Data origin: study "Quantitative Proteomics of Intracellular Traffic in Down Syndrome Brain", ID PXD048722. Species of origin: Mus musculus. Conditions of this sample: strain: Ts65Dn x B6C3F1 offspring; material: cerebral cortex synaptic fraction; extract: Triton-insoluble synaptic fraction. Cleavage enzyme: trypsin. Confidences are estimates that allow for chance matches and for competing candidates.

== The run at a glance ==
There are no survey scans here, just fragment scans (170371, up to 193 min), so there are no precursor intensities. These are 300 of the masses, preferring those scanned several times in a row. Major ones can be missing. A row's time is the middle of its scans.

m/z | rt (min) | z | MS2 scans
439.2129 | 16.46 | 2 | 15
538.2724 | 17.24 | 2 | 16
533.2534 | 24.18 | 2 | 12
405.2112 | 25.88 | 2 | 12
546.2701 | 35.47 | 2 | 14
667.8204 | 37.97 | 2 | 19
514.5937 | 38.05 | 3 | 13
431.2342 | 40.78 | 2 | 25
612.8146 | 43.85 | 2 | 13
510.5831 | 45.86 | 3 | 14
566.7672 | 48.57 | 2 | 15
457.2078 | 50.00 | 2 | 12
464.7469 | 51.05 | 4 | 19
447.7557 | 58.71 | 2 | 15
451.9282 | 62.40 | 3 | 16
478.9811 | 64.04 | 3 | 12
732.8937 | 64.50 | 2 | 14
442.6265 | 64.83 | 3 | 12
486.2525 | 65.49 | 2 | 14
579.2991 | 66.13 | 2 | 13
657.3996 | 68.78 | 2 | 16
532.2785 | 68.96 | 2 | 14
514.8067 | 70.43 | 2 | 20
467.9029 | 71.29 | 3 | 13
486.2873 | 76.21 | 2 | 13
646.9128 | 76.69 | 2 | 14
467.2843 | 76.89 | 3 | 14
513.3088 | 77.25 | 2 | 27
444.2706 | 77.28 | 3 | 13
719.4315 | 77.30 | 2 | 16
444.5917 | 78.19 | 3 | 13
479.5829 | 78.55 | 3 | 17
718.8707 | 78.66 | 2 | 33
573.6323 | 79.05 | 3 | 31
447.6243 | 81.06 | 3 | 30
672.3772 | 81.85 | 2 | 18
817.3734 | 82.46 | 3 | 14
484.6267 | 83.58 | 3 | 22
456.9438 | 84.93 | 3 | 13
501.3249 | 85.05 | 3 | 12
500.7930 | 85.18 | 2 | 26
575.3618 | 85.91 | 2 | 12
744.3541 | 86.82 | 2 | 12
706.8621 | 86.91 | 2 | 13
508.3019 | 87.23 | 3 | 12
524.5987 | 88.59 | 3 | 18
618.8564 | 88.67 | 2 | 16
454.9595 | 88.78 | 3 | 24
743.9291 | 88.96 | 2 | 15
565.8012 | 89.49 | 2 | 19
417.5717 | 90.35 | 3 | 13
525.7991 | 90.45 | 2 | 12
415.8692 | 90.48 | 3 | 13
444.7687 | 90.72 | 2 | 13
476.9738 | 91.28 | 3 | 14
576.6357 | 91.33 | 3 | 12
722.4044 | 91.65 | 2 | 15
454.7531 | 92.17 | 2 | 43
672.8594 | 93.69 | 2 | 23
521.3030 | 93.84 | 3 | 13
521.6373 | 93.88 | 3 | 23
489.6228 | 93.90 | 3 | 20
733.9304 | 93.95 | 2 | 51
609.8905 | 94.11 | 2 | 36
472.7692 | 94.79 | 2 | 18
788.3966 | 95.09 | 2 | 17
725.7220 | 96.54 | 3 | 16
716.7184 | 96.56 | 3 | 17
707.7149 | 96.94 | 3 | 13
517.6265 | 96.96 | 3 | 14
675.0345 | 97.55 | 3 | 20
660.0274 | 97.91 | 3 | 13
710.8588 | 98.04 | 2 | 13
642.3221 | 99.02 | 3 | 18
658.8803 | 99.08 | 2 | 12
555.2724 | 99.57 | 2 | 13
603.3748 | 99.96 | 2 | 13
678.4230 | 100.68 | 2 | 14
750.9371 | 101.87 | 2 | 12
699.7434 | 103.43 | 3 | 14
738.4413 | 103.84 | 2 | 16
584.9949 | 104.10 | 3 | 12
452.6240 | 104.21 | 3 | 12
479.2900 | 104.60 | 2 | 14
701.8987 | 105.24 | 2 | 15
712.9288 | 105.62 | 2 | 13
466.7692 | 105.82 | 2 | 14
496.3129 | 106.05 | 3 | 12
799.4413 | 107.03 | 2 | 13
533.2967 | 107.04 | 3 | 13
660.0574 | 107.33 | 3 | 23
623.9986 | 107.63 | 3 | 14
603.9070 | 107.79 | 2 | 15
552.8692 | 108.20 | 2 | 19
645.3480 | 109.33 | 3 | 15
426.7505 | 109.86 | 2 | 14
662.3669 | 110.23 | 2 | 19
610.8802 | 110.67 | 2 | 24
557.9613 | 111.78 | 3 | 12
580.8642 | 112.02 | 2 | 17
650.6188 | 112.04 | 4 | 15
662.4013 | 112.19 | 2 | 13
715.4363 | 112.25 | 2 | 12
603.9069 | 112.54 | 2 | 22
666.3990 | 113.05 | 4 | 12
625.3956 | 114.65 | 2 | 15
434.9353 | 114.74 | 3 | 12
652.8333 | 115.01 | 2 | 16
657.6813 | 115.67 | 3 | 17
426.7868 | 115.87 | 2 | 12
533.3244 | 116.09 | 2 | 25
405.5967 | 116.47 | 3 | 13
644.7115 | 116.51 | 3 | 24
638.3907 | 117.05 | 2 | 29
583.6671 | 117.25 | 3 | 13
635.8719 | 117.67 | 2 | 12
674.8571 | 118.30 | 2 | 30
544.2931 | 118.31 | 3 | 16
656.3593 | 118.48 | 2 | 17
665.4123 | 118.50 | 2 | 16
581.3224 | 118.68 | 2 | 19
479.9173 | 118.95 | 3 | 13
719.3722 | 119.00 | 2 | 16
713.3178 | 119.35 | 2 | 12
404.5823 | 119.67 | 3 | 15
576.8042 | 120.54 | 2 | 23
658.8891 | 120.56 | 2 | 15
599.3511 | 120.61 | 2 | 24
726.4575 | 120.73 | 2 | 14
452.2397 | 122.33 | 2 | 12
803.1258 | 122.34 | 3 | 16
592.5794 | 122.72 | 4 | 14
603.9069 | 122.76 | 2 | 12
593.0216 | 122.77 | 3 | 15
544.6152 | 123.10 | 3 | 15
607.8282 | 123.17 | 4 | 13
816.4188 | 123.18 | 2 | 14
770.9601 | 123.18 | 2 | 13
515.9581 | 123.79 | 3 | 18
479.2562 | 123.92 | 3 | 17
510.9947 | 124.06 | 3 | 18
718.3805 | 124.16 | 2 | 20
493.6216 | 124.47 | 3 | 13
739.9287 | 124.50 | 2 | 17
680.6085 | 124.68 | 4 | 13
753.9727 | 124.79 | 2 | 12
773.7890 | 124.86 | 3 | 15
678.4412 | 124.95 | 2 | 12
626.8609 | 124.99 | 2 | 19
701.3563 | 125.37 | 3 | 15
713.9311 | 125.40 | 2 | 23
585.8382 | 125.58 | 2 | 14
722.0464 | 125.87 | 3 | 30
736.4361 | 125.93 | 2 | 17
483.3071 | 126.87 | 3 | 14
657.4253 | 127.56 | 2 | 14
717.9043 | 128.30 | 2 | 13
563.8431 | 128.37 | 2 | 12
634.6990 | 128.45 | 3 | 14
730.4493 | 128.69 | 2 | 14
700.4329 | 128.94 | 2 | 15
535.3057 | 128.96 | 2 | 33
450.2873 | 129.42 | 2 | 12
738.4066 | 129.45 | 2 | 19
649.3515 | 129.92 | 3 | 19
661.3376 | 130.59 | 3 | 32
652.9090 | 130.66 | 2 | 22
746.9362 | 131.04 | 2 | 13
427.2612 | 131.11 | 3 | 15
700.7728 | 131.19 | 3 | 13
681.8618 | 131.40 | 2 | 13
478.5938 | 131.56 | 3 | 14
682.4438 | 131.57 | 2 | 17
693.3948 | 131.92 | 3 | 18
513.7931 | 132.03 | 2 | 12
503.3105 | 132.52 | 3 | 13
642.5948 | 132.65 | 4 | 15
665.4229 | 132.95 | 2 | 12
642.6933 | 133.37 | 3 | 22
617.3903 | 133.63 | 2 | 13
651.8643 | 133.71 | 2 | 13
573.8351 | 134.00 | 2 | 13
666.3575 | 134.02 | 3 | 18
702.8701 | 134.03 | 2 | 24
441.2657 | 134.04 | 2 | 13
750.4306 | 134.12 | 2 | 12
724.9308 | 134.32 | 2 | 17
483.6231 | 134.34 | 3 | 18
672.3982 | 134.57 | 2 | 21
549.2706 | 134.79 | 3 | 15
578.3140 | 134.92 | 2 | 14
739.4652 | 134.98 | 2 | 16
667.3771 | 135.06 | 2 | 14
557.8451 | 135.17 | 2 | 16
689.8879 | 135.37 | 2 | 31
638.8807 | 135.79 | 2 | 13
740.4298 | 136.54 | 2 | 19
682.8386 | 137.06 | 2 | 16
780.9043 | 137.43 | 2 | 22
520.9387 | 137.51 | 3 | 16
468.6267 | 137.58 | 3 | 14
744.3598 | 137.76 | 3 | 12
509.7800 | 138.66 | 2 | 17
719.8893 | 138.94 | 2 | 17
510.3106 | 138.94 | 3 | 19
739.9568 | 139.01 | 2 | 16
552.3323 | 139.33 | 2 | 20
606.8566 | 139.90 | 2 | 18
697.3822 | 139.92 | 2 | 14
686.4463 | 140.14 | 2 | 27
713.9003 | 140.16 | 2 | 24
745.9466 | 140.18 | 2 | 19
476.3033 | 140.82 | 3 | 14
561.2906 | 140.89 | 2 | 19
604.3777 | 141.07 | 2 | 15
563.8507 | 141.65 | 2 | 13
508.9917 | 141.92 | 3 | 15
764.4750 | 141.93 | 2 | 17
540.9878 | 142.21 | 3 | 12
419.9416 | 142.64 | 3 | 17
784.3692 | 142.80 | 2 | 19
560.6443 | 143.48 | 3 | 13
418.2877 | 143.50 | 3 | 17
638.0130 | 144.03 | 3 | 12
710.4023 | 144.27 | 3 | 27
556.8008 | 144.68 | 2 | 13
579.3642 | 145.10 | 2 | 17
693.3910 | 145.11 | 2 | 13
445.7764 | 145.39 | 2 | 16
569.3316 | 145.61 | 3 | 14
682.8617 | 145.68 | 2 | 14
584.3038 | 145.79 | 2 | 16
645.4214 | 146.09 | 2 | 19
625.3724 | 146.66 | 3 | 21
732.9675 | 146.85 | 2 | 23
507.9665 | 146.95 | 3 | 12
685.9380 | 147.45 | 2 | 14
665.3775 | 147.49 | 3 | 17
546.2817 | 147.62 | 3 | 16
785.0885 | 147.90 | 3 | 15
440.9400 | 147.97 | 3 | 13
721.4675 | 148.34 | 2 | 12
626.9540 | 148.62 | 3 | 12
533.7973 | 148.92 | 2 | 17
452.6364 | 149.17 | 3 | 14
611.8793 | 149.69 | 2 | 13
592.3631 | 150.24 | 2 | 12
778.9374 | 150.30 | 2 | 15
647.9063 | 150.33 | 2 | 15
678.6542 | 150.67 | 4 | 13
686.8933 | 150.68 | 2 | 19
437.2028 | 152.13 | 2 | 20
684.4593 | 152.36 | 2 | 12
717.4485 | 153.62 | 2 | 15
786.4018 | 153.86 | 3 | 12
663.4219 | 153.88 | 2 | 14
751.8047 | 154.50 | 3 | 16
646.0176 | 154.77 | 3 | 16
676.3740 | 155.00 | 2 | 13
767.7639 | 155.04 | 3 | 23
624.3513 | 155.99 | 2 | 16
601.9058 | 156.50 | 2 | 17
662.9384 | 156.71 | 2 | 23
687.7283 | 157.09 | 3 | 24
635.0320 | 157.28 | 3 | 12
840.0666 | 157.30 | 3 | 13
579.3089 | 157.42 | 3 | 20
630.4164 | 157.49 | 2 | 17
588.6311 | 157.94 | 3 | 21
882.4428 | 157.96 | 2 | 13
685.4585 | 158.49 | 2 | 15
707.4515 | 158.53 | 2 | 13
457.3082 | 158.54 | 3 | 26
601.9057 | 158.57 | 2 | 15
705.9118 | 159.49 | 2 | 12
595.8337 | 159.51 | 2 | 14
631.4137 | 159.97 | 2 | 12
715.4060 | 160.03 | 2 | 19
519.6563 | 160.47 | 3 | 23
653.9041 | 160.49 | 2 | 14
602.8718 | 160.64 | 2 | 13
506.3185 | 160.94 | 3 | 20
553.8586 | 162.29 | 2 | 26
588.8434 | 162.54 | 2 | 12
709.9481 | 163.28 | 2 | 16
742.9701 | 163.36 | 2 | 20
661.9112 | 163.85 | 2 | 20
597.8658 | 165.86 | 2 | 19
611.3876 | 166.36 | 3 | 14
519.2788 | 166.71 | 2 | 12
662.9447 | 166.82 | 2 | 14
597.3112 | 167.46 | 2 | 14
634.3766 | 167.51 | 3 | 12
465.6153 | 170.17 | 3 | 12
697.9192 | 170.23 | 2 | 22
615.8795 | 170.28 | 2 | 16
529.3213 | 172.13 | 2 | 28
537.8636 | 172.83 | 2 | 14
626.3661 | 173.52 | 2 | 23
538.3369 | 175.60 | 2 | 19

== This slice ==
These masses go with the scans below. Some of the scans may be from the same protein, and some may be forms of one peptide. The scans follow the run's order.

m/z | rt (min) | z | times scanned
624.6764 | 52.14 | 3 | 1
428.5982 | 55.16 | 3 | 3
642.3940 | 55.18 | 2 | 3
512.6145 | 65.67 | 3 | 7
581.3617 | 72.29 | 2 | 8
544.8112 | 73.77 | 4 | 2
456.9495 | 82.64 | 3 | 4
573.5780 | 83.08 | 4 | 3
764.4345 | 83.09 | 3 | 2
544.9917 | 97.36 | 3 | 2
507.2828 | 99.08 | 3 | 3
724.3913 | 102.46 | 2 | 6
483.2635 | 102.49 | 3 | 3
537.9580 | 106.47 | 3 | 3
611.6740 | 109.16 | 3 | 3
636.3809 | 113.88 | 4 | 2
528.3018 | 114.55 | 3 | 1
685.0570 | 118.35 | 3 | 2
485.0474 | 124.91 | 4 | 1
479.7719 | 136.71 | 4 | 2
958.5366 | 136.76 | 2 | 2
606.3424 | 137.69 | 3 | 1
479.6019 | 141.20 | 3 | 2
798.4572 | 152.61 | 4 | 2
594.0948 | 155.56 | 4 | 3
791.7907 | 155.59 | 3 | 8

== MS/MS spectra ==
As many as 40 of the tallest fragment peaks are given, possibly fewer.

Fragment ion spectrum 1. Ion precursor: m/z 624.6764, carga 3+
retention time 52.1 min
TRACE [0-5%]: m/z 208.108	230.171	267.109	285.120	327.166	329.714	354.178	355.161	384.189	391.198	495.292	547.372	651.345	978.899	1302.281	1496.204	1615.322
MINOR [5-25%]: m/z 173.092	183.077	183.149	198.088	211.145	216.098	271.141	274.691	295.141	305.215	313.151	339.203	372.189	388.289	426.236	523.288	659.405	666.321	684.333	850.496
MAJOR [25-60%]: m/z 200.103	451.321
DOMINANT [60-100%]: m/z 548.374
Peptide call: AQATPSQPLQSSQPK(tmtpro), almost certain
Annotation:
173.092 → int. AT
183.077 → b2-NH3
183.149 → int. PL-CO
198.088 → int. SQ-H2O
200.103 → b2
211.145 → int. PL
216.098 → int. SQ
271.141 → b3
274.691 → y2++
295.141 → int. PSQ-H2O
305.215 → intact tag
313.151 → int. PSQ
339.203 → int. QPL
354.178 → b4-H2O
355.161 → b4-NH3
372.189 → b4
426.236 → int. SQPL
451.321 → y1
523.288 → int. PSQPL
548.374 → y2
651.345 → int. PSQPLQ
659.405 → y3-NH3
666.321 → b7-H2O
684.333 → b7
850.496 → y5

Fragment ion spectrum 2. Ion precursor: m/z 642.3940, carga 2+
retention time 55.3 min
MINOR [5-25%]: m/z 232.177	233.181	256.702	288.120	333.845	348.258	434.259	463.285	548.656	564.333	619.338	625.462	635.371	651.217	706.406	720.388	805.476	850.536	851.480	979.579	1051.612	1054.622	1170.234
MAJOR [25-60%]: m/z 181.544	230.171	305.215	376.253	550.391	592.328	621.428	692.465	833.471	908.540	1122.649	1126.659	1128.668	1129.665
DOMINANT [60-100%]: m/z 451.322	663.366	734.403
Peptide call: (tmtpro)-ASEAAVK(tmtpro), almost certain
Annotation:
288.120 → int. SEA
305.215 → intact tag
348.258 → a1
376.253 → b1
451.322 → y1
463.285 → b2
550.391 → y2
564.333 → a3
592.328 → b3
621.428 → y3
635.371 → a4
663.366 → b4
692.465 → y4
706.406 → a5
734.403 → b5
805.476 → a6
833.471 → b6
908.540 → y6

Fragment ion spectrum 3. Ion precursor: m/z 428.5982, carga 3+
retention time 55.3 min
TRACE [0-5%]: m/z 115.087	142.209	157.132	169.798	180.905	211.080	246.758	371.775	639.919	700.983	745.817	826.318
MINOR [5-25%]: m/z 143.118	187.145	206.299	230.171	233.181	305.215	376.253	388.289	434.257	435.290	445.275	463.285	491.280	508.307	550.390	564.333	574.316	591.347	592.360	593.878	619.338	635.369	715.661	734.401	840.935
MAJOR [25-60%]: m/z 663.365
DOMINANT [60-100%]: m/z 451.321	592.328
The same neutral mass as scan 2, at another charge and at about the same time. Shared peaks include scan 2's b1, b2, b3, b4, b5, y1 and y2.
Peptide call: (tmtpro)-ASEAAVK(tmtpro), almost certain
Annotation:
305.215 → intact tag
376.253 → b1
435.290 → a2
445.275 → b2-H2O
451.321 → y1
463.285 → b2
550.390 → y2
564.333 → a3
574.316 → b3-H2O
592.328 → b3
635.369 → a4
663.365 → b4
734.401 → b5

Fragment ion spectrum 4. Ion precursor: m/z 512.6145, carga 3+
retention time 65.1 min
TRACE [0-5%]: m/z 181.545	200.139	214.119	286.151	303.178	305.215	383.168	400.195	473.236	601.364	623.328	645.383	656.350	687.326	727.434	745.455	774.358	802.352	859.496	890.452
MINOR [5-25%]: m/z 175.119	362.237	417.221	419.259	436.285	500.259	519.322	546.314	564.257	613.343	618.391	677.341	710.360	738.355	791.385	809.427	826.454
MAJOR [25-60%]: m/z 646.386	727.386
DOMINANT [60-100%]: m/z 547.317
Peptide call: (tmtpro)-GGQVVNLM(ox)NQR, almost certain
Annotation:
175.119 → y1
214.119 → int. VN
286.151 → y2-NH3
303.178 → y2
305.215 → intact tag
362.237 → b1
400.195 → y3-NH3
417.221 → y3
419.259 → b2
500.259 → y4-CH4SO
519.322 → a3
547.317 → b3
564.257 → y4
613.343 → y5-CH4SO
618.391 → a4
646.386 → b4
677.341 → y5
727.386 → y6-CH4SO
745.455 → b5
774.358 → y6-NH3
791.385 → y6
826.454 → y7-CH4SO
859.496 → b6
890.452 → y7

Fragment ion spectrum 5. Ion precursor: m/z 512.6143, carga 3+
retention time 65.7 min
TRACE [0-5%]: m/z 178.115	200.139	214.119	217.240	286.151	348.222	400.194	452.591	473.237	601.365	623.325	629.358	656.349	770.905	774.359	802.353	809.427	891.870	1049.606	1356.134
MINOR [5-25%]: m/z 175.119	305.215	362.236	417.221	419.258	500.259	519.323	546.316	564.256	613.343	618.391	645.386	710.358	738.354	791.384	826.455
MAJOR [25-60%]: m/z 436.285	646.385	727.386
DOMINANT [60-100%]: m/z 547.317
Same precursor as scan 4. The peaks in common include scan 4's b1, b2, b3, b4, y1, y3, y4 and y6.
Peptide call: (tmtpro)-GGQVVNLM(ox)NQR, almost certain
Annotation:
175.119 → y1
214.119 → int. VN
286.151 → y2-NH3
305.215 → intact tag
362.236 → b1
400.194 → y3-NH3
417.221 → y3
419.258 → b2
500.259 → y4-CH4SO
519.323 → a3
547.317 → b3
564.256 → y4
613.343 → y5-CH4SO
618.391 → a4
629.358 → b4-NH3
646.385 → b4
727.386 → y6-CH4SO
774.359 → y6-NH3
791.384 → y6
826.455 → y7-CH4SO

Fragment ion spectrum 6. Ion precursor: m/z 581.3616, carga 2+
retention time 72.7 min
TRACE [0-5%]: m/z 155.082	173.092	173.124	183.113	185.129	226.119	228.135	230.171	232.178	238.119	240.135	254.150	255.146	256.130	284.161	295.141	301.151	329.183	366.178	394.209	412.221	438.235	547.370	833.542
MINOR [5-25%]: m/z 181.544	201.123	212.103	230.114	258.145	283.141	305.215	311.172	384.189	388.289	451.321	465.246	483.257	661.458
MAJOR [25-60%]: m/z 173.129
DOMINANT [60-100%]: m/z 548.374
Peptide call: TVGATALPK(tmtpro), almost certain
Annotation:
155.082 → int. AT-H2O
173.092 → int. AT
173.129 → a2
183.113 → b2-H2O
185.129 → int. AL
201.123 → b2
212.103 → int. GAT-H2O
228.135 → int. VGA
230.114 → int. GAT
240.135 → b3-H2O
258.145 → b3
301.151 → int. GATA
305.215 → intact tag
311.172 → b4-H2O
329.183 → b4
412.221 → b5-H2O
451.321 → y1
483.257 → b6-H2O
548.374 → y2
661.458 → y3
833.542 → y5

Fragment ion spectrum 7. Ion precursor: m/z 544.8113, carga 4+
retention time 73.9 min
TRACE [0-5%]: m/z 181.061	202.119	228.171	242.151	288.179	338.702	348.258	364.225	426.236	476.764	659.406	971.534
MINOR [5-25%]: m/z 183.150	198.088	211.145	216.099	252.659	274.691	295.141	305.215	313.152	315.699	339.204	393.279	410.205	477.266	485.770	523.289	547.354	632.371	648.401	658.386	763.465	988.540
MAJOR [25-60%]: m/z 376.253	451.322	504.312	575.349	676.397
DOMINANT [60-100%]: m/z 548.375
Relative to scan 1, the neutral mass is about 304.21 Da heavier. Recurring here: scan 1's y1, y2 and y2++. Moved by the same mass: that scan's b2 to 504.312, b3 to 575.349, b4 to 676.397, b7 to 988.540.
Peptide call: (tmtpro)-AQATPSQPLQSSQPK(tmtpro), almost certain
Annotation:
183.150 → int. PL-CO
198.088 → int. SQ-H2O
211.145 → int. PL
216.099 → int. SQ
242.151 → int. LQ
274.691 → y2++
295.141 → int. PSQ-H2O
305.215 → intact tag
313.152 → int. PSQ
339.204 → int. QPL
348.258 → a1
376.253 → b1
410.205 → int. PSQP
426.236 → int. SQPL
451.322 → y1
504.312 → b2
523.289 → int. PSQPL
547.354 → a3
548.375 → y2
575.349 → b3
648.401 → a4
658.386 → b4-H2O
659.406 → y3-NH3
676.397 → b4
763.465 → y4
988.540 → b7

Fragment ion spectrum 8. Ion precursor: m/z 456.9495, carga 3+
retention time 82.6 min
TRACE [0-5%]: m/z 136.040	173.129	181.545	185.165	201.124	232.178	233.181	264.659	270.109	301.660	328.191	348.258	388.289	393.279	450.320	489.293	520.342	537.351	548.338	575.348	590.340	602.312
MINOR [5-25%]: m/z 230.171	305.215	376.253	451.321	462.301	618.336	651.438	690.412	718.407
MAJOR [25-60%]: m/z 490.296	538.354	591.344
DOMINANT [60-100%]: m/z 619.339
Peptide call: (tmtpro)-ANEVISK(tmtpro), almost certain
Annotation:
173.129 → int. IS-CO
201.124 → int. IS
305.215 → intact tag
348.258 → a1
376.253 → b1
451.321 → y1
462.301 → a2
490.296 → b2
520.342 → y2-H2O
538.354 → y2
591.344 → a3
602.312 → b3-NH3
619.339 → b3
651.438 → y3
690.412 → a4
718.407 → b4

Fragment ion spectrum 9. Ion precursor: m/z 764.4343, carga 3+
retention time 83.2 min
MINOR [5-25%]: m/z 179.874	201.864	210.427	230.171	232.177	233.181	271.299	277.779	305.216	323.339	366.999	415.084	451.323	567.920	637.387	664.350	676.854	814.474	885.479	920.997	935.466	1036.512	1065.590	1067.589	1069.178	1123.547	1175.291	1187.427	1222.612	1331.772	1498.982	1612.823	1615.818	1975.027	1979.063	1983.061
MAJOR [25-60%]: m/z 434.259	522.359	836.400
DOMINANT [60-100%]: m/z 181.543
Peptide call: (tmtpro)-ETEGDVTSVK(tmtpro)DAK(tmtpro), almost certain
Annotation:
305.216 → intact tag
434.259 → b1
451.323 → y1
522.359 → y2
637.387 → y3
664.350 → b3
836.400 → b5
885.479 → b11++
920.997 → b12++
935.466 → b6
1036.512 → b7
1123.547 → b8
1222.612 → b9

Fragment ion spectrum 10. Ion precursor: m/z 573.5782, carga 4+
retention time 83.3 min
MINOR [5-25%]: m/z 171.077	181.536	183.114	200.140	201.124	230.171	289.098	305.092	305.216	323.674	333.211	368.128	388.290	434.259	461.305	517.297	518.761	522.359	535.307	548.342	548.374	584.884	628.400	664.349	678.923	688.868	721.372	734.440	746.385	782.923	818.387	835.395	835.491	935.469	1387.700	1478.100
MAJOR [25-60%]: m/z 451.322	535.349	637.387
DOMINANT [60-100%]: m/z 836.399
The same neutral mass as scan 9, in a different charge state and at about the same time. Shared peaks include scan 9's b1, b3, b5, b6, y1, y2 and y3.
Peptide call: (tmtpro)-ETEGDVTSVK(tmtpro)DAK(tmtpro), almost certain
Annotation:
183.114 → int. VT-H2O
201.124 → int. VT
305.216 → intact tag
434.259 → b1
451.322 → y1
517.297 → b2-H2O
522.359 → y2
535.307 → b2
535.349 → y4++
548.342 → int. K(tmtpro)D
584.884 → y5++
628.400 → y6++
637.387 → y3
664.349 → b3
678.923 → y7++
721.372 → b4
734.440 → int. SVK(tmtpro)D
818.387 → b5-H2O
836.399 → b5
935.469 → b6

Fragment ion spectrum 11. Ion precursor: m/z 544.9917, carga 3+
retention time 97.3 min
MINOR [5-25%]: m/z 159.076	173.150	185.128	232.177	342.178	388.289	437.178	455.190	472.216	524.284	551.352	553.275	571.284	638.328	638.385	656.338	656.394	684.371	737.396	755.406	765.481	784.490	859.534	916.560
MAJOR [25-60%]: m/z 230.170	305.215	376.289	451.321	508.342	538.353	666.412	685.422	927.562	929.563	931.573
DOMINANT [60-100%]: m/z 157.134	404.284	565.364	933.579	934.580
Peptide call: AIAGTGANVIVTGGK(tmtpro), almost certain
Annotation:
157.134 → a2
185.128 → b2
305.215 → intact tag
342.178 → int. GANV
451.321 → y1
508.342 → y2
524.284 → b7-H2O
565.364 → y3
638.328 → b8-H2O
656.338 → b8
666.412 → y4
737.396 → b9-H2O
755.406 → b9
765.481 → y5

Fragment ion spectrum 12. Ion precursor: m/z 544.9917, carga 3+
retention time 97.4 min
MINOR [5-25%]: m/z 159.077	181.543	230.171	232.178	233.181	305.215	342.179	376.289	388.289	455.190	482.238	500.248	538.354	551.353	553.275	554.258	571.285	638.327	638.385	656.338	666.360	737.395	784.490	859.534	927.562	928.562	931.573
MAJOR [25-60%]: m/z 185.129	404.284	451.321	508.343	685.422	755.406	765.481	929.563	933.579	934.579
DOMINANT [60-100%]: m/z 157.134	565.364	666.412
Same precursor as scan 11 and at about the same time. Recurring here: that scan's b2, b8, b9, y1, y2, y3, y4 and y5.
Peptide call: AIAGTGANVIVTGGK(tmtpro), almost certain
Annotation:
157.134 → a2
159.077 → int. GT
185.129 → b2
305.215 → intact tag
342.179 → int. GANV
451.321 → y1
508.343 → y2
565.364 → y3
638.327 → b8-H2O
656.338 → b8
666.412 → y4
737.395 → b9-H2O
755.406 → b9
765.481 → y5

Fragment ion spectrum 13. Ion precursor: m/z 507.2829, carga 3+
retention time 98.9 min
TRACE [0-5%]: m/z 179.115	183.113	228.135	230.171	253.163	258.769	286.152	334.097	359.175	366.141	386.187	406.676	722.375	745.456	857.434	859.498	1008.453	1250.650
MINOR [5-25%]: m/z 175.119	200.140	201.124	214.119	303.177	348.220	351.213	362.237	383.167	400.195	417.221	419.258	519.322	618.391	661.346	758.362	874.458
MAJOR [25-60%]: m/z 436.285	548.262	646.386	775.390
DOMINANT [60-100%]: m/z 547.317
Compared with scan 5, this peptide measures about 15.99 Da lighter. Shared peaks include that scan's b1, b2, b3, b4, y1 and y3. Shifted by that mass: that scan's y4 to 548.262, y6 to 775.390.
Peptide call: (tmtpro)-GGQVVNLMNQR, almost certain
Annotation:
175.119 → y1
200.140 → int. QV-CO
214.119 → int. VN
228.135 → int. QV
286.152 → y2-NH3
303.177 → y2
359.175 → int. NLM
362.237 → b1
400.195 → y3-NH3
417.221 → y3
419.258 → b2
519.322 → a3
547.317 → b3
548.262 → y4
618.391 → a4
646.386 → b4
661.346 → y5
745.456 → b5
758.362 → y6-NH3
775.390 → y6
857.434 → y7-NH3
859.498 → b6
874.458 → y7

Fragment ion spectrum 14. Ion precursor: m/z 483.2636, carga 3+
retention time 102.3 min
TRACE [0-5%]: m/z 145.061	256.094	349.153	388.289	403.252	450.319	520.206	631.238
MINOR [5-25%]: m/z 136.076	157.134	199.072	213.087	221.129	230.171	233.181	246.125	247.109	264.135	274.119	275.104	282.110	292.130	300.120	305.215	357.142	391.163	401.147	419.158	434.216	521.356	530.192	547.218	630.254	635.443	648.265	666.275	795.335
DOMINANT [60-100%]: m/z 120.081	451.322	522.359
Peptide call: QYGSETFLAK(tmtpro), almost certain
Annotation:
120.081 → immonium F
136.076 → immonium Y
145.061 → int. GS
264.135 → a2
274.119 → b2-H2O
275.104 → b2-NH3
292.130 → b2
305.215 → intact tag
349.153 → b3
419.158 → b4-NH3
451.322 → y1
522.359 → y2
547.218 → b5-H2O
635.443 → y3
648.265 → b6-H2O
666.275 → b6
795.335 → b7-H2O

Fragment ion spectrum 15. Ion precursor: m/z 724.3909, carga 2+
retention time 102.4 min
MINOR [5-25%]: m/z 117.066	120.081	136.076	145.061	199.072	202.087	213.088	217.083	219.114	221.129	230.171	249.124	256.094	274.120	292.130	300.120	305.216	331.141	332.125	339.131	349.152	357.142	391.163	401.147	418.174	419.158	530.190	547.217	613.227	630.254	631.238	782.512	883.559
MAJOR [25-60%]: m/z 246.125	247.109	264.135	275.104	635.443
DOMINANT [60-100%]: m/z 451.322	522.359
The same neutral mass as scan 14, in a different charge state and at about the same time. Shared peaks include scan 14's b2, b3, y1, y2 and y3.
Peptide call: QYGSETFLAK(tmtpro), almost certain
Annotation:
117.066 → int. GS-CO
120.081 → immonium F
136.076 → immonium Y
145.061 → int. GS
199.072 → int. SE-H2O
217.083 → int. SE
221.129 → int. TF-CO
249.124 → int. TF
264.135 → a2
274.120 → b2-H2O
275.104 → b2-NH3
292.130 → b2
305.216 → intact tag
331.141 → b3-H2O
332.125 → b3-NH3
349.152 → b3
418.174 → b4-H2O
419.158 → b4-NH3
451.322 → y1
522.359 → y2
547.217 → b5-H2O
635.443 → y3
782.512 → y4
883.559 → y5

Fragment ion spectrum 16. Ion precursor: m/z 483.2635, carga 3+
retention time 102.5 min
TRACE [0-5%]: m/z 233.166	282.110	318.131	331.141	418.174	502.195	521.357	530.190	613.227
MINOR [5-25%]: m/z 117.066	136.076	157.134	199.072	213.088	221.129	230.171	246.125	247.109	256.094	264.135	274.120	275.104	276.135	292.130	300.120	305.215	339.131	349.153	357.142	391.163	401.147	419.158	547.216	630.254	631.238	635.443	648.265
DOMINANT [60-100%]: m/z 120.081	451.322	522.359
The same precursor as scan 14 and at about the same time. Recurring here: that scan's b2, b3, y1, y2 and y3.
Peptide call: QYGSETFLAK(tmtpro), almost certain
Annotation:
120.081 → immonium F
136.076 → immonium Y
264.135 → a2
274.120 → b2-H2O
275.104 → b2-NH3
292.130 → b2
300.120 → int. SET-H2O
305.215 → intact tag
318.131 → int. SET
331.141 → b3-H2O
349.153 → b3
418.174 → b4-H2O
419.158 → b4-NH3
451.322 → y1
522.359 → y2
547.216 → b5-H2O
635.443 → y3
648.265 → b6-H2O

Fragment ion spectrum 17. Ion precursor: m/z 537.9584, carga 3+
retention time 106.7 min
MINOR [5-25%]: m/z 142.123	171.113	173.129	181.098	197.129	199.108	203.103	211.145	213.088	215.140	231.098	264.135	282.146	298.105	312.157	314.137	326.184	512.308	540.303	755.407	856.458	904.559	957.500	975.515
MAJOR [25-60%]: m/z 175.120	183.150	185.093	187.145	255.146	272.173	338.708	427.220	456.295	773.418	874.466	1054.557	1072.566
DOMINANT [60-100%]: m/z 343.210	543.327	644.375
Peptide call: LTDPIPTTETSIAPR, almost certain
Annotation:
171.113 → int. PT-CO
175.120 → y1
181.098 → int. PT-H2O
183.150 → int. PI-CO
185.093 → int. DP-CO
187.145 → a2
197.129 → b2-H2O
199.108 → int. PT
203.103 → int. TT
211.145 → int. PI
213.088 → int. DP
215.140 → b2
231.098 → int. TE
255.146 → y2-NH3
272.173 → y2
312.157 → b3-H2O
314.137 → int. TDP
326.184 → y3-NH3
343.210 → y3
427.220 → b4
456.295 → y4
512.308 → a5
540.303 → b5
543.327 → y5
644.375 → y6
755.407 → y7-H2O
773.418 → y7
856.458 → y8-H2O
874.466 → y8
957.500 → y9-H2O
975.515 → y9
1054.557 → y10-H2O
1072.566 → y10

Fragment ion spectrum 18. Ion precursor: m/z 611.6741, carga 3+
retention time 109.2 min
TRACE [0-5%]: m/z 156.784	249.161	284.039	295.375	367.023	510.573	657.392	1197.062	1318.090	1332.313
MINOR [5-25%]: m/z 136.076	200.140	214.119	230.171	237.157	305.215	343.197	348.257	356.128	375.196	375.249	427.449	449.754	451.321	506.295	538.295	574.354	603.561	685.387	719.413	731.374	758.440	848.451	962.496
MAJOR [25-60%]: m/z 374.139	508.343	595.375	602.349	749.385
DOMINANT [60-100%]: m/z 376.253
Peptide call: (tmtpro)-APEM(ox)VNLYSGK(tmtpro), almost certain
Annotation:
136.076 → immonium Y
214.119 → int. VN
305.215 → intact tag
348.257 → a1
356.128 → int. PEM(ox)-H2O
374.139 → int. PEM(ox)
376.253 → b1
451.321 → y1
508.343 → y2
574.354 → a3
595.375 → y3
602.349 → b3
685.387 → b4-CH4SO
731.374 → b4-H2O
749.385 → b4
758.440 → y4
848.451 → b5
962.496 → b6

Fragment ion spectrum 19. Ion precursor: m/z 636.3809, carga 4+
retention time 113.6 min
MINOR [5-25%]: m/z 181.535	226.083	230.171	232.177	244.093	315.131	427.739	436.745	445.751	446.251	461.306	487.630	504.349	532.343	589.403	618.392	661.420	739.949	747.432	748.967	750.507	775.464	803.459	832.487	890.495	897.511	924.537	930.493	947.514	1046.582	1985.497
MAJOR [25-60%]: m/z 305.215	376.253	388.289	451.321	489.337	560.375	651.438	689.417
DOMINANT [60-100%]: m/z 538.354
Relative to scan 8, the neutral mass is about 1173.67 Da heavier. Shared peaks include scan 8's b1, y1, y2 and y3.
Peptide call: (tmtpro)-ALAENSGVK(tmtpro)ANEVISK(tmtpro), almost certain
Annotation:
226.083 → int. EN-H2O
244.093 → int. EN
305.215 → intact tag
315.131 → int. AEN
376.253 → b1
451.321 → y1
489.337 → b2
504.349 → int. K(tmtpro)A
538.354 → y2
560.375 → b3
589.403 → int. GVK(tmtpro)
618.392 → int. K(tmtpro)AN
651.438 → y3
661.420 → a4
689.417 → b4
739.949 → b9++
747.432 → int. K(tmtpro)ANE
748.967 → y8++
750.507 → y4
775.464 → b10++
803.459 → b5
832.487 → b11++
890.495 → b6
930.493 → b7-NH3
947.514 → b7
1046.582 → b8

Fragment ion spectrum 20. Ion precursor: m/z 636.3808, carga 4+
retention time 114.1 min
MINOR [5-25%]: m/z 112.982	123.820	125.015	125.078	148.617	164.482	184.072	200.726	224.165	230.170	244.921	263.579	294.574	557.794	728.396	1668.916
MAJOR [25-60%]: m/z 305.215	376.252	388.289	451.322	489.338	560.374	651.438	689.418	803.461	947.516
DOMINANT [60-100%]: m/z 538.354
The same precursor as scan 19 and at about the same time. Shared peaks include scan 19's b2, b3, b4, b5, b7, y1, y2 and y3.
Peptide call: (tmtpro)-ALAENSGVK(tmtpro)ANEVISK(tmtpro), almost certain
Annotation:
305.215 → intact tag
376.252 → b1
451.322 → y1
489.338 → b2
538.354 → y2
560.374 → b3
651.438 → y3
689.418 → b4
803.461 → b5
947.516 → b7

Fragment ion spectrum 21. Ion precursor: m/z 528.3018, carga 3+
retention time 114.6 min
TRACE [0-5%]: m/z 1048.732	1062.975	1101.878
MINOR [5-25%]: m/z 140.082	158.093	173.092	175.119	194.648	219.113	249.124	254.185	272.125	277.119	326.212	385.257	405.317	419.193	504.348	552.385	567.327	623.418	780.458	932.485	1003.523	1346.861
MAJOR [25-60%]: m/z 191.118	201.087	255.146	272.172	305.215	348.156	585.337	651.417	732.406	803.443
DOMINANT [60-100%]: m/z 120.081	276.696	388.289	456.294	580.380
Peptide call: K(tmtpro)FAEAFEAIPR, highly likely
Annotation:
120.081 → immonium F
158.093 → y1-NH3
173.092 → int. AE-CO
175.119 → y1
191.118 → int. FA-CO
201.087 → int. AE
219.113 → int. FA
249.124 → int. FE-CO
255.146 → y2-NH3
272.125 → int. AEA
272.172 → y2
277.119 → int. FE
305.215 → intact tag
326.212 → b3++
348.156 → int. FAE
385.257 → y3
405.317 → a1
419.193 → int. FAEA
456.294 → y4
552.385 → a2
567.327 → y5-H2O
580.380 → b2
585.337 → y5
623.418 → a3
651.417 → b3
732.406 → y6
780.458 → b4
803.443 → y7
932.485 → y8
1003.523 → y9

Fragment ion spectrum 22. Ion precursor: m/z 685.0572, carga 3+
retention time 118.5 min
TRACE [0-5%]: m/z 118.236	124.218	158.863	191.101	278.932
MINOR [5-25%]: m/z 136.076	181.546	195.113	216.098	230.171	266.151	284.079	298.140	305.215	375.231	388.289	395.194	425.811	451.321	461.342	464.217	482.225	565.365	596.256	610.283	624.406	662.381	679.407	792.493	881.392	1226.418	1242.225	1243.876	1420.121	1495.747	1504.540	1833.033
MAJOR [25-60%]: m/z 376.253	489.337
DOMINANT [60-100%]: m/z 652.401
Peptide call: (tmtpro)-ALYPPAESQLNNK(tmtpro), almost certain
Annotation:
136.076 → immonium Y
195.113 → int. PP
216.098 → int. SQ
266.151 → int. PPA
298.140 → int. PAE
305.215 → intact tag
376.253 → b1
395.194 → int. PPAE
451.321 → y1
461.342 → a2
482.225 → int. PPAES
489.337 → b2
565.365 → y2
610.283 → int. PPAESQ
624.406 → a3
652.401 → b3
662.381 → y3-NH3
679.407 → y3
792.493 → y4

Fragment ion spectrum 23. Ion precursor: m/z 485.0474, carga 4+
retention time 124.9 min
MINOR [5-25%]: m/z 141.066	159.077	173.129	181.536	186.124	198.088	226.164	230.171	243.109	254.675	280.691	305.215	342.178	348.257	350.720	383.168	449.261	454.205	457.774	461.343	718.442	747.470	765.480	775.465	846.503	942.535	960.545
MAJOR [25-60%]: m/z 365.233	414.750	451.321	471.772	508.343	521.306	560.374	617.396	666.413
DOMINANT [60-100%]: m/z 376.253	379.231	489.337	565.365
Against scan 11, the neutral mass is about 304.21 Da heavier. The peaks in common include scan 11's y1, y2, y3, y4 and y5. Shifted by that mass: scan 11's b2 to 489.337, b8 to 960.545.
Peptide call: (tmtpro)-AIAGTGANVIVTGGK(tmtpro), almost certain
Annotation:
141.066 → int. GT-H2O
159.077 → int. GT
226.164 → y1++
243.109 → int. GAN
254.675 → y2++
305.215 → intact tag
342.178 → int. GANV
348.257 → a1
376.253 → b1
451.321 → y1
461.343 → a2
489.337 → b2
508.343 → y2
560.374 → b3
565.365 → y3
617.396 → b4
666.413 → y4
718.442 → b5
747.470 → y5-H2O
765.480 → y5
775.465 → b6
846.503 → b7
942.535 → b8-H2O
960.545 → b8

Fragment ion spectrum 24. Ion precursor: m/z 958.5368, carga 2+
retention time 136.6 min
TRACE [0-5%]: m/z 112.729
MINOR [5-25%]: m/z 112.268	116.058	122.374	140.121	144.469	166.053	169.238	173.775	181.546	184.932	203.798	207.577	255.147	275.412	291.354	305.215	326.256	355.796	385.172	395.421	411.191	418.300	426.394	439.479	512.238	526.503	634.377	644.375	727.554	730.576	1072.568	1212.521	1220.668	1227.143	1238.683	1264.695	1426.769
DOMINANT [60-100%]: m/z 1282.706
Peptide call: (tmtpro)-LTDPIPTTETSIAPR, highly likely
Annotation:
255.147 → y2-NH3
305.215 → intact tag
418.300 → b1
634.377 → b3
644.375 → y6
1072.568 → y10
1264.695 → y12-H2O
1282.706 → y12

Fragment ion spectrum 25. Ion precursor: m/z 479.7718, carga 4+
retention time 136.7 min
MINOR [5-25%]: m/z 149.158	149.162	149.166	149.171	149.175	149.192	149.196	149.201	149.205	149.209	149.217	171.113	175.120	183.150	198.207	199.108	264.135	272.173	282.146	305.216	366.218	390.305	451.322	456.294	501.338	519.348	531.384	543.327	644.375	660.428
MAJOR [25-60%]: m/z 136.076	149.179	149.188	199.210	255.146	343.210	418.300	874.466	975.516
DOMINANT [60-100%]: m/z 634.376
Same neutral mass as scan 24, at another charge and at about the same time. Shared peaks include that scan's b1, b3 and y6.
Peptide call: (tmtpro)-LTDPIPTTETSIAPR, almost certain
Annotation:
171.113 → int. PT-CO
175.120 → y1
199.108 → int. PT
255.146 → y2-NH3
272.173 → y2
305.216 → intact tag
343.210 → y3
390.305 → a1
418.300 → b1
456.294 → y4
501.338 → b2-H2O
519.348 → b2
543.327 → y5
634.376 → b3
644.375 → y6
874.466 → y8
975.516 → y9

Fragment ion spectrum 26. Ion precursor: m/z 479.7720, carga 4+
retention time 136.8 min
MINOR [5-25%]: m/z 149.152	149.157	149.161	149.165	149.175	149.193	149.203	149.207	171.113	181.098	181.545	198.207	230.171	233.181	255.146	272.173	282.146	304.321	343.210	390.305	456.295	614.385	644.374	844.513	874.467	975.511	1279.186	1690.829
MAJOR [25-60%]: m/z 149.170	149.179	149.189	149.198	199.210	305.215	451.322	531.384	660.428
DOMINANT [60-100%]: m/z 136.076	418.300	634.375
The same neutral mass as scan 24, at another charge and at about the same time. The peaks in common include that scan's b1, b3 and y6.
Peptide call: (tmtpro)-LTDPIPTTETSIAPR, almost certain
Annotation:
255.146 → y2-NH3
272.173 → y2
305.215 → intact tag
343.210 → y3
390.305 → a1
418.300 → b1
456.295 → y4
634.375 → b3
644.374 → y6
844.513 → b5
874.467 → y8
975.511 → y9

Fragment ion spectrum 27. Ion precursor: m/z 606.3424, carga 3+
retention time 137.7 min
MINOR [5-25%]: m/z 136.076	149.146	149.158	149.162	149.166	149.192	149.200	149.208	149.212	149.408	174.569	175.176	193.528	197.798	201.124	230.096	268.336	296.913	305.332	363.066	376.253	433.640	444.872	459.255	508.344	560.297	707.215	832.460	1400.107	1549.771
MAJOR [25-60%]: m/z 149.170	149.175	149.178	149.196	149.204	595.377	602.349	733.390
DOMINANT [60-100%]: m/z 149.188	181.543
Relative to scan 18, this peptide measures about 16.00 Da lighter. Recurring here: that scan's b1, b3, y2 and y3. Shifted by that mass: scan 18's b4 to 733.390, b5 to 832.460.
Peptide call: (tmtpro)-APEMVNLYSGK(tmtpro), almost certain
Annotation:
136.076 → immonium Y
376.253 → b1
508.344 → y2
595.377 → y3
602.349 → b3
733.390 → b4
832.460 → b5

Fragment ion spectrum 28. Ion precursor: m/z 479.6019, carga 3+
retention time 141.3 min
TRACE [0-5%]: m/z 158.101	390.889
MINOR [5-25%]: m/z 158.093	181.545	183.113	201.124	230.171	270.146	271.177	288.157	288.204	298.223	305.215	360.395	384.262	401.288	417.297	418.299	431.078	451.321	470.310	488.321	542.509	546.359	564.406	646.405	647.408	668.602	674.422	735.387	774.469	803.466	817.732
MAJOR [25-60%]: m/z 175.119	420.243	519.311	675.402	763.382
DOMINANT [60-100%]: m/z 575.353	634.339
Peptide call: (tmtpro)-DVDEVSSLLR, almost certain
Annotation:
158.093 → y1-NH3
175.119 → y1
183.113 → int. SL-H2O
201.124 → int. SL
270.146 → int. SSL-H2O
271.177 → y2-NH3
288.157 → int. SSL
288.204 → y2
305.215 → intact tag
384.262 → y3-NH3
401.288 → y3
420.243 → b1
470.310 → y4-H2O
488.321 → y4
519.311 → b2
575.353 → y5
634.339 → b3
674.422 → y6
735.387 → a4
763.382 → b4
803.466 → y7

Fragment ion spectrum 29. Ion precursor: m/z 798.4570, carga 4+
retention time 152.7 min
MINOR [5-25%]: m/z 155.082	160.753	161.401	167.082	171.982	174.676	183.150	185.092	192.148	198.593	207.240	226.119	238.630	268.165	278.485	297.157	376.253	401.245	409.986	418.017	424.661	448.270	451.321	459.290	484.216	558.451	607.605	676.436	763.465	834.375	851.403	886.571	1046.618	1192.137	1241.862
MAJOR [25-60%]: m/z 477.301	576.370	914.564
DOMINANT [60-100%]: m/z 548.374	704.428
Peptide call: (tmtpro)-ATVQPLPQAAGPSNQPGLLPSVSQPK(tmtpro), highly likely
Annotation:
155.082 → int. GP
167.082 → int. PS-H2O
185.092 → int. PS
226.119 → int. QP
268.165 → int. PGL
297.157 → int. PQA
376.253 → b1
451.321 → y1
459.290 → b2-H2O
477.301 → b2
548.374 → y2
576.370 → b3
676.436 → y3
704.428 → b4
763.465 → y4
886.571 → a6
914.564 → b6
1046.618 → y7

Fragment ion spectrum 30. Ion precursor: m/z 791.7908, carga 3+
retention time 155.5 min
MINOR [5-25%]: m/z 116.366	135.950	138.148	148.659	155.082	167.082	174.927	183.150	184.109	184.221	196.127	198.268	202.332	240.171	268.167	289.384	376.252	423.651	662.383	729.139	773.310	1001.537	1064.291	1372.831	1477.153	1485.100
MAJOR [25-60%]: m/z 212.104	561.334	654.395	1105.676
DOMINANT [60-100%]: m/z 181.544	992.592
Peptide call: (tmtpro)-AGQTQPNPGILPIQPALTPR, highly likely
Annotation:
155.082 → int. PG
184.109 → int. PN-CO
212.104 → int. PN
268.167 → int. PGI
376.252 → b1
561.334 → b3
654.395 → y6
662.383 → b4
992.592 → y9
1001.537 → b7
1105.676 → y10
1372.831 → y13

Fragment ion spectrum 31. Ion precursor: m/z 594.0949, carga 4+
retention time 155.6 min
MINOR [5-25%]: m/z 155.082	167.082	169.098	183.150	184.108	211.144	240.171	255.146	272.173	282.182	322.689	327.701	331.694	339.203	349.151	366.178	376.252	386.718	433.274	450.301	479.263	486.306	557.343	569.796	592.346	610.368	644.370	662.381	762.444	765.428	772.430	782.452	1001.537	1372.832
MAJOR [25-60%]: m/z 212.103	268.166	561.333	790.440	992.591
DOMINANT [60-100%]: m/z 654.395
The same neutral mass as scan 30, in a different charge state and at about the same time. The peaks in common include that scan's b1, b3, b4, b7, y6, y9 and y13.
Peptide call: (tmtpro)-AGQTQPNPGILPIQPALTPR, almost certain
Annotation:
155.082 → int. PG
169.098 → int. PA
183.150 → int. LP-CO
184.108 → int. PN-CO
211.144 → int. LP
212.103 → int. PN
255.146 → y2-NH3
268.166 → int. PGI
272.173 → y2
282.182 → int. PAL
327.701 → y6++
339.203 → int. PIQ
366.178 → int. PNPG
376.252 → b1
433.274 → b2
479.263 → int. PNPGI
486.306 → y4
557.343 → y5
561.333 → b3
592.346 → int. PNPGIL
644.370 → b4-H2O
654.395 → y6
662.381 → b4
762.444 → a5
765.428 → y7-NH3
772.430 → b5-H2O
782.452 → y7
790.440 → b5
992.591 → y9
1001.537 → b7
1372.832 → y13

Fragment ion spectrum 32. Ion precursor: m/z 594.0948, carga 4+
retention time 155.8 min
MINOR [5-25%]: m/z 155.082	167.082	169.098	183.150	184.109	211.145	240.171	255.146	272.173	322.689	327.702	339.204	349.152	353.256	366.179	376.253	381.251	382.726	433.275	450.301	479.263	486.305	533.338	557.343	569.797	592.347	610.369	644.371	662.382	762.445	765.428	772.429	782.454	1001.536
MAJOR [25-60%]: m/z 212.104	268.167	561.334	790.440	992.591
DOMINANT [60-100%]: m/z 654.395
Same precursor as scan 31 and at about the same time. The peaks in common include scan 31's b7, y2, y4, y5, y6, y6++, y7 and y9.
Peptide call: (tmtpro)-AGQTQPNPGILPIQPALTPR, almost certain
Annotation:
155.082 → int. PG
169.098 → int. PA
183.150 → int. LP-CO
184.109 → int. PN-CO
211.145 → int. LP
212.104 → int. PN
255.146 → y2-NH3
268.167 → int. PGI
272.173 → y2
327.702 → y6++
339.204 → int. PIQ
366.179 → int. PNPG
376.253 → b1
381.251 → int. PGIL
382.726 → y7-H2O++
433.275 → b2
479.263 → int. PNPGI
486.305 → y4
533.338 → a3
557.343 → y5
561.334 → b3
592.347 → int. PNPGIL
644.371 → b4-H2O
654.395 → y6
662.382 → b4
762.445 → a5
765.428 → y7-NH3
772.429 → b5-H2O
782.454 → y7
790.440 → b5
992.591 → y9
1001.536 → b7

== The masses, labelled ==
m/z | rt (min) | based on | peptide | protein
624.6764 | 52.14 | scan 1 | AQATPSQPLQSSQPK(tmtpro) | Aak1
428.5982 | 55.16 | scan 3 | (tmtpro)-ASEAAVK(tmtpro) | Aak1 (or a close relative)
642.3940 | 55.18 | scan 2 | (tmtpro)-ASEAAVK(tmtpro) | Aak1 (or a close relative)
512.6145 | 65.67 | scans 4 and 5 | (tmtpro)-GGQVVNLM(ox)NQR | Aak1
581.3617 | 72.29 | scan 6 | TVGATALPK(tmtpro) | Cct8
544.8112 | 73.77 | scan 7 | (tmtpro)-AQATPSQPLQSSQPK(tmtpro) | Aak1
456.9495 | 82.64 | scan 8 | (tmtpro)-ANEVISK(tmtpro) | Cct8
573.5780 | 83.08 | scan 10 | (tmtpro)-ETEGDVTSVK(tmtpro)DAK(tmtpro) | Cct8
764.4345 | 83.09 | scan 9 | (tmtpro)-ETEGDVTSVK(tmtpro)DAK(tmtpro) | Cct8
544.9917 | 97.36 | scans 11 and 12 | AIAGTGANVIVTGGK(tmtpro) | Cct8
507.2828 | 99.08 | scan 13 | (tmtpro)-GGQVVNLMNQR | Aak1
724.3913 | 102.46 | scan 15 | QYGSETFLAK(tmtpro) | Cct8
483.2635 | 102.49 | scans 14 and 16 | QYGSETFLAK(tmtpro) | Cct8
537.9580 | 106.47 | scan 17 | LTDPIPTTETSIAPR | Aak1
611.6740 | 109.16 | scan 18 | (tmtpro)-APEM(ox)VNLYSGK(tmtpro) | Aak1
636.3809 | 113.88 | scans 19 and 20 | (tmtpro)-ALAENSGVK(tmtpro)ANEVISK(tmtpro) | Cct8
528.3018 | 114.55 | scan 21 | K(tmtpro)FAEAFEAIPR | Cct8
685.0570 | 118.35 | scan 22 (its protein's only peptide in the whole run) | (tmtpro)-ALYPPAESQLNNK(tmtpro) | Stam2 (rests on one peptide)
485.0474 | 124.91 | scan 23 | (tmtpro)-AIAGTGANVIVTGGK(tmtpro) | Cct8
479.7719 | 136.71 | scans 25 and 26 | (tmtpro)-LTDPIPTTETSIAPR | Aak1
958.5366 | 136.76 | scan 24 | (tmtpro)-LTDPIPTTETSIAPR | Aak1
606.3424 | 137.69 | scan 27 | (tmtpro)-APEMVNLYSGK(tmtpro) | Aak1
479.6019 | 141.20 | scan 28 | (tmtpro)-DVDEVSSLLR | Cct8
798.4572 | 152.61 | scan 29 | (tmtpro)-ATVQPLPQAAGPSNQPGLLPSVSQPK(tmtpro) | Aak1
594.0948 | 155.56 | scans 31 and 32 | (tmtpro)-AGQTQPNPGILPIQPALTPR | Aak1
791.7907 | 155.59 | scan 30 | (tmtpro)-AGQTQPNPGILPIQPALTPR | Aak1

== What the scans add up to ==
- Scans 1, 2, 3, 4, 5, 7, 13, 17, 18, 24, 25, 26, 27, 29, 30, 31 and 32: 7 peptides of AP2-associated protein kinase 1 (Aak1, Q3UHJ0). These scans cover residues 131-141, 227-237, 339-345, 353-367, 372-391 and 394-434 of its 959 residues. 1 of the peptides could also come from a close relative.
- Scans 6, 8, 9, 10, 11, 12, 14, 15, 16, 19, 20, 21, 23 and 28: 8 peptides of T-complex protein 1 subunit theta (Cct8, P42932). These scans cover residues 156-165, 172-181, 226-238, 282-296, 327-335 and 440-466 of its 548 residues.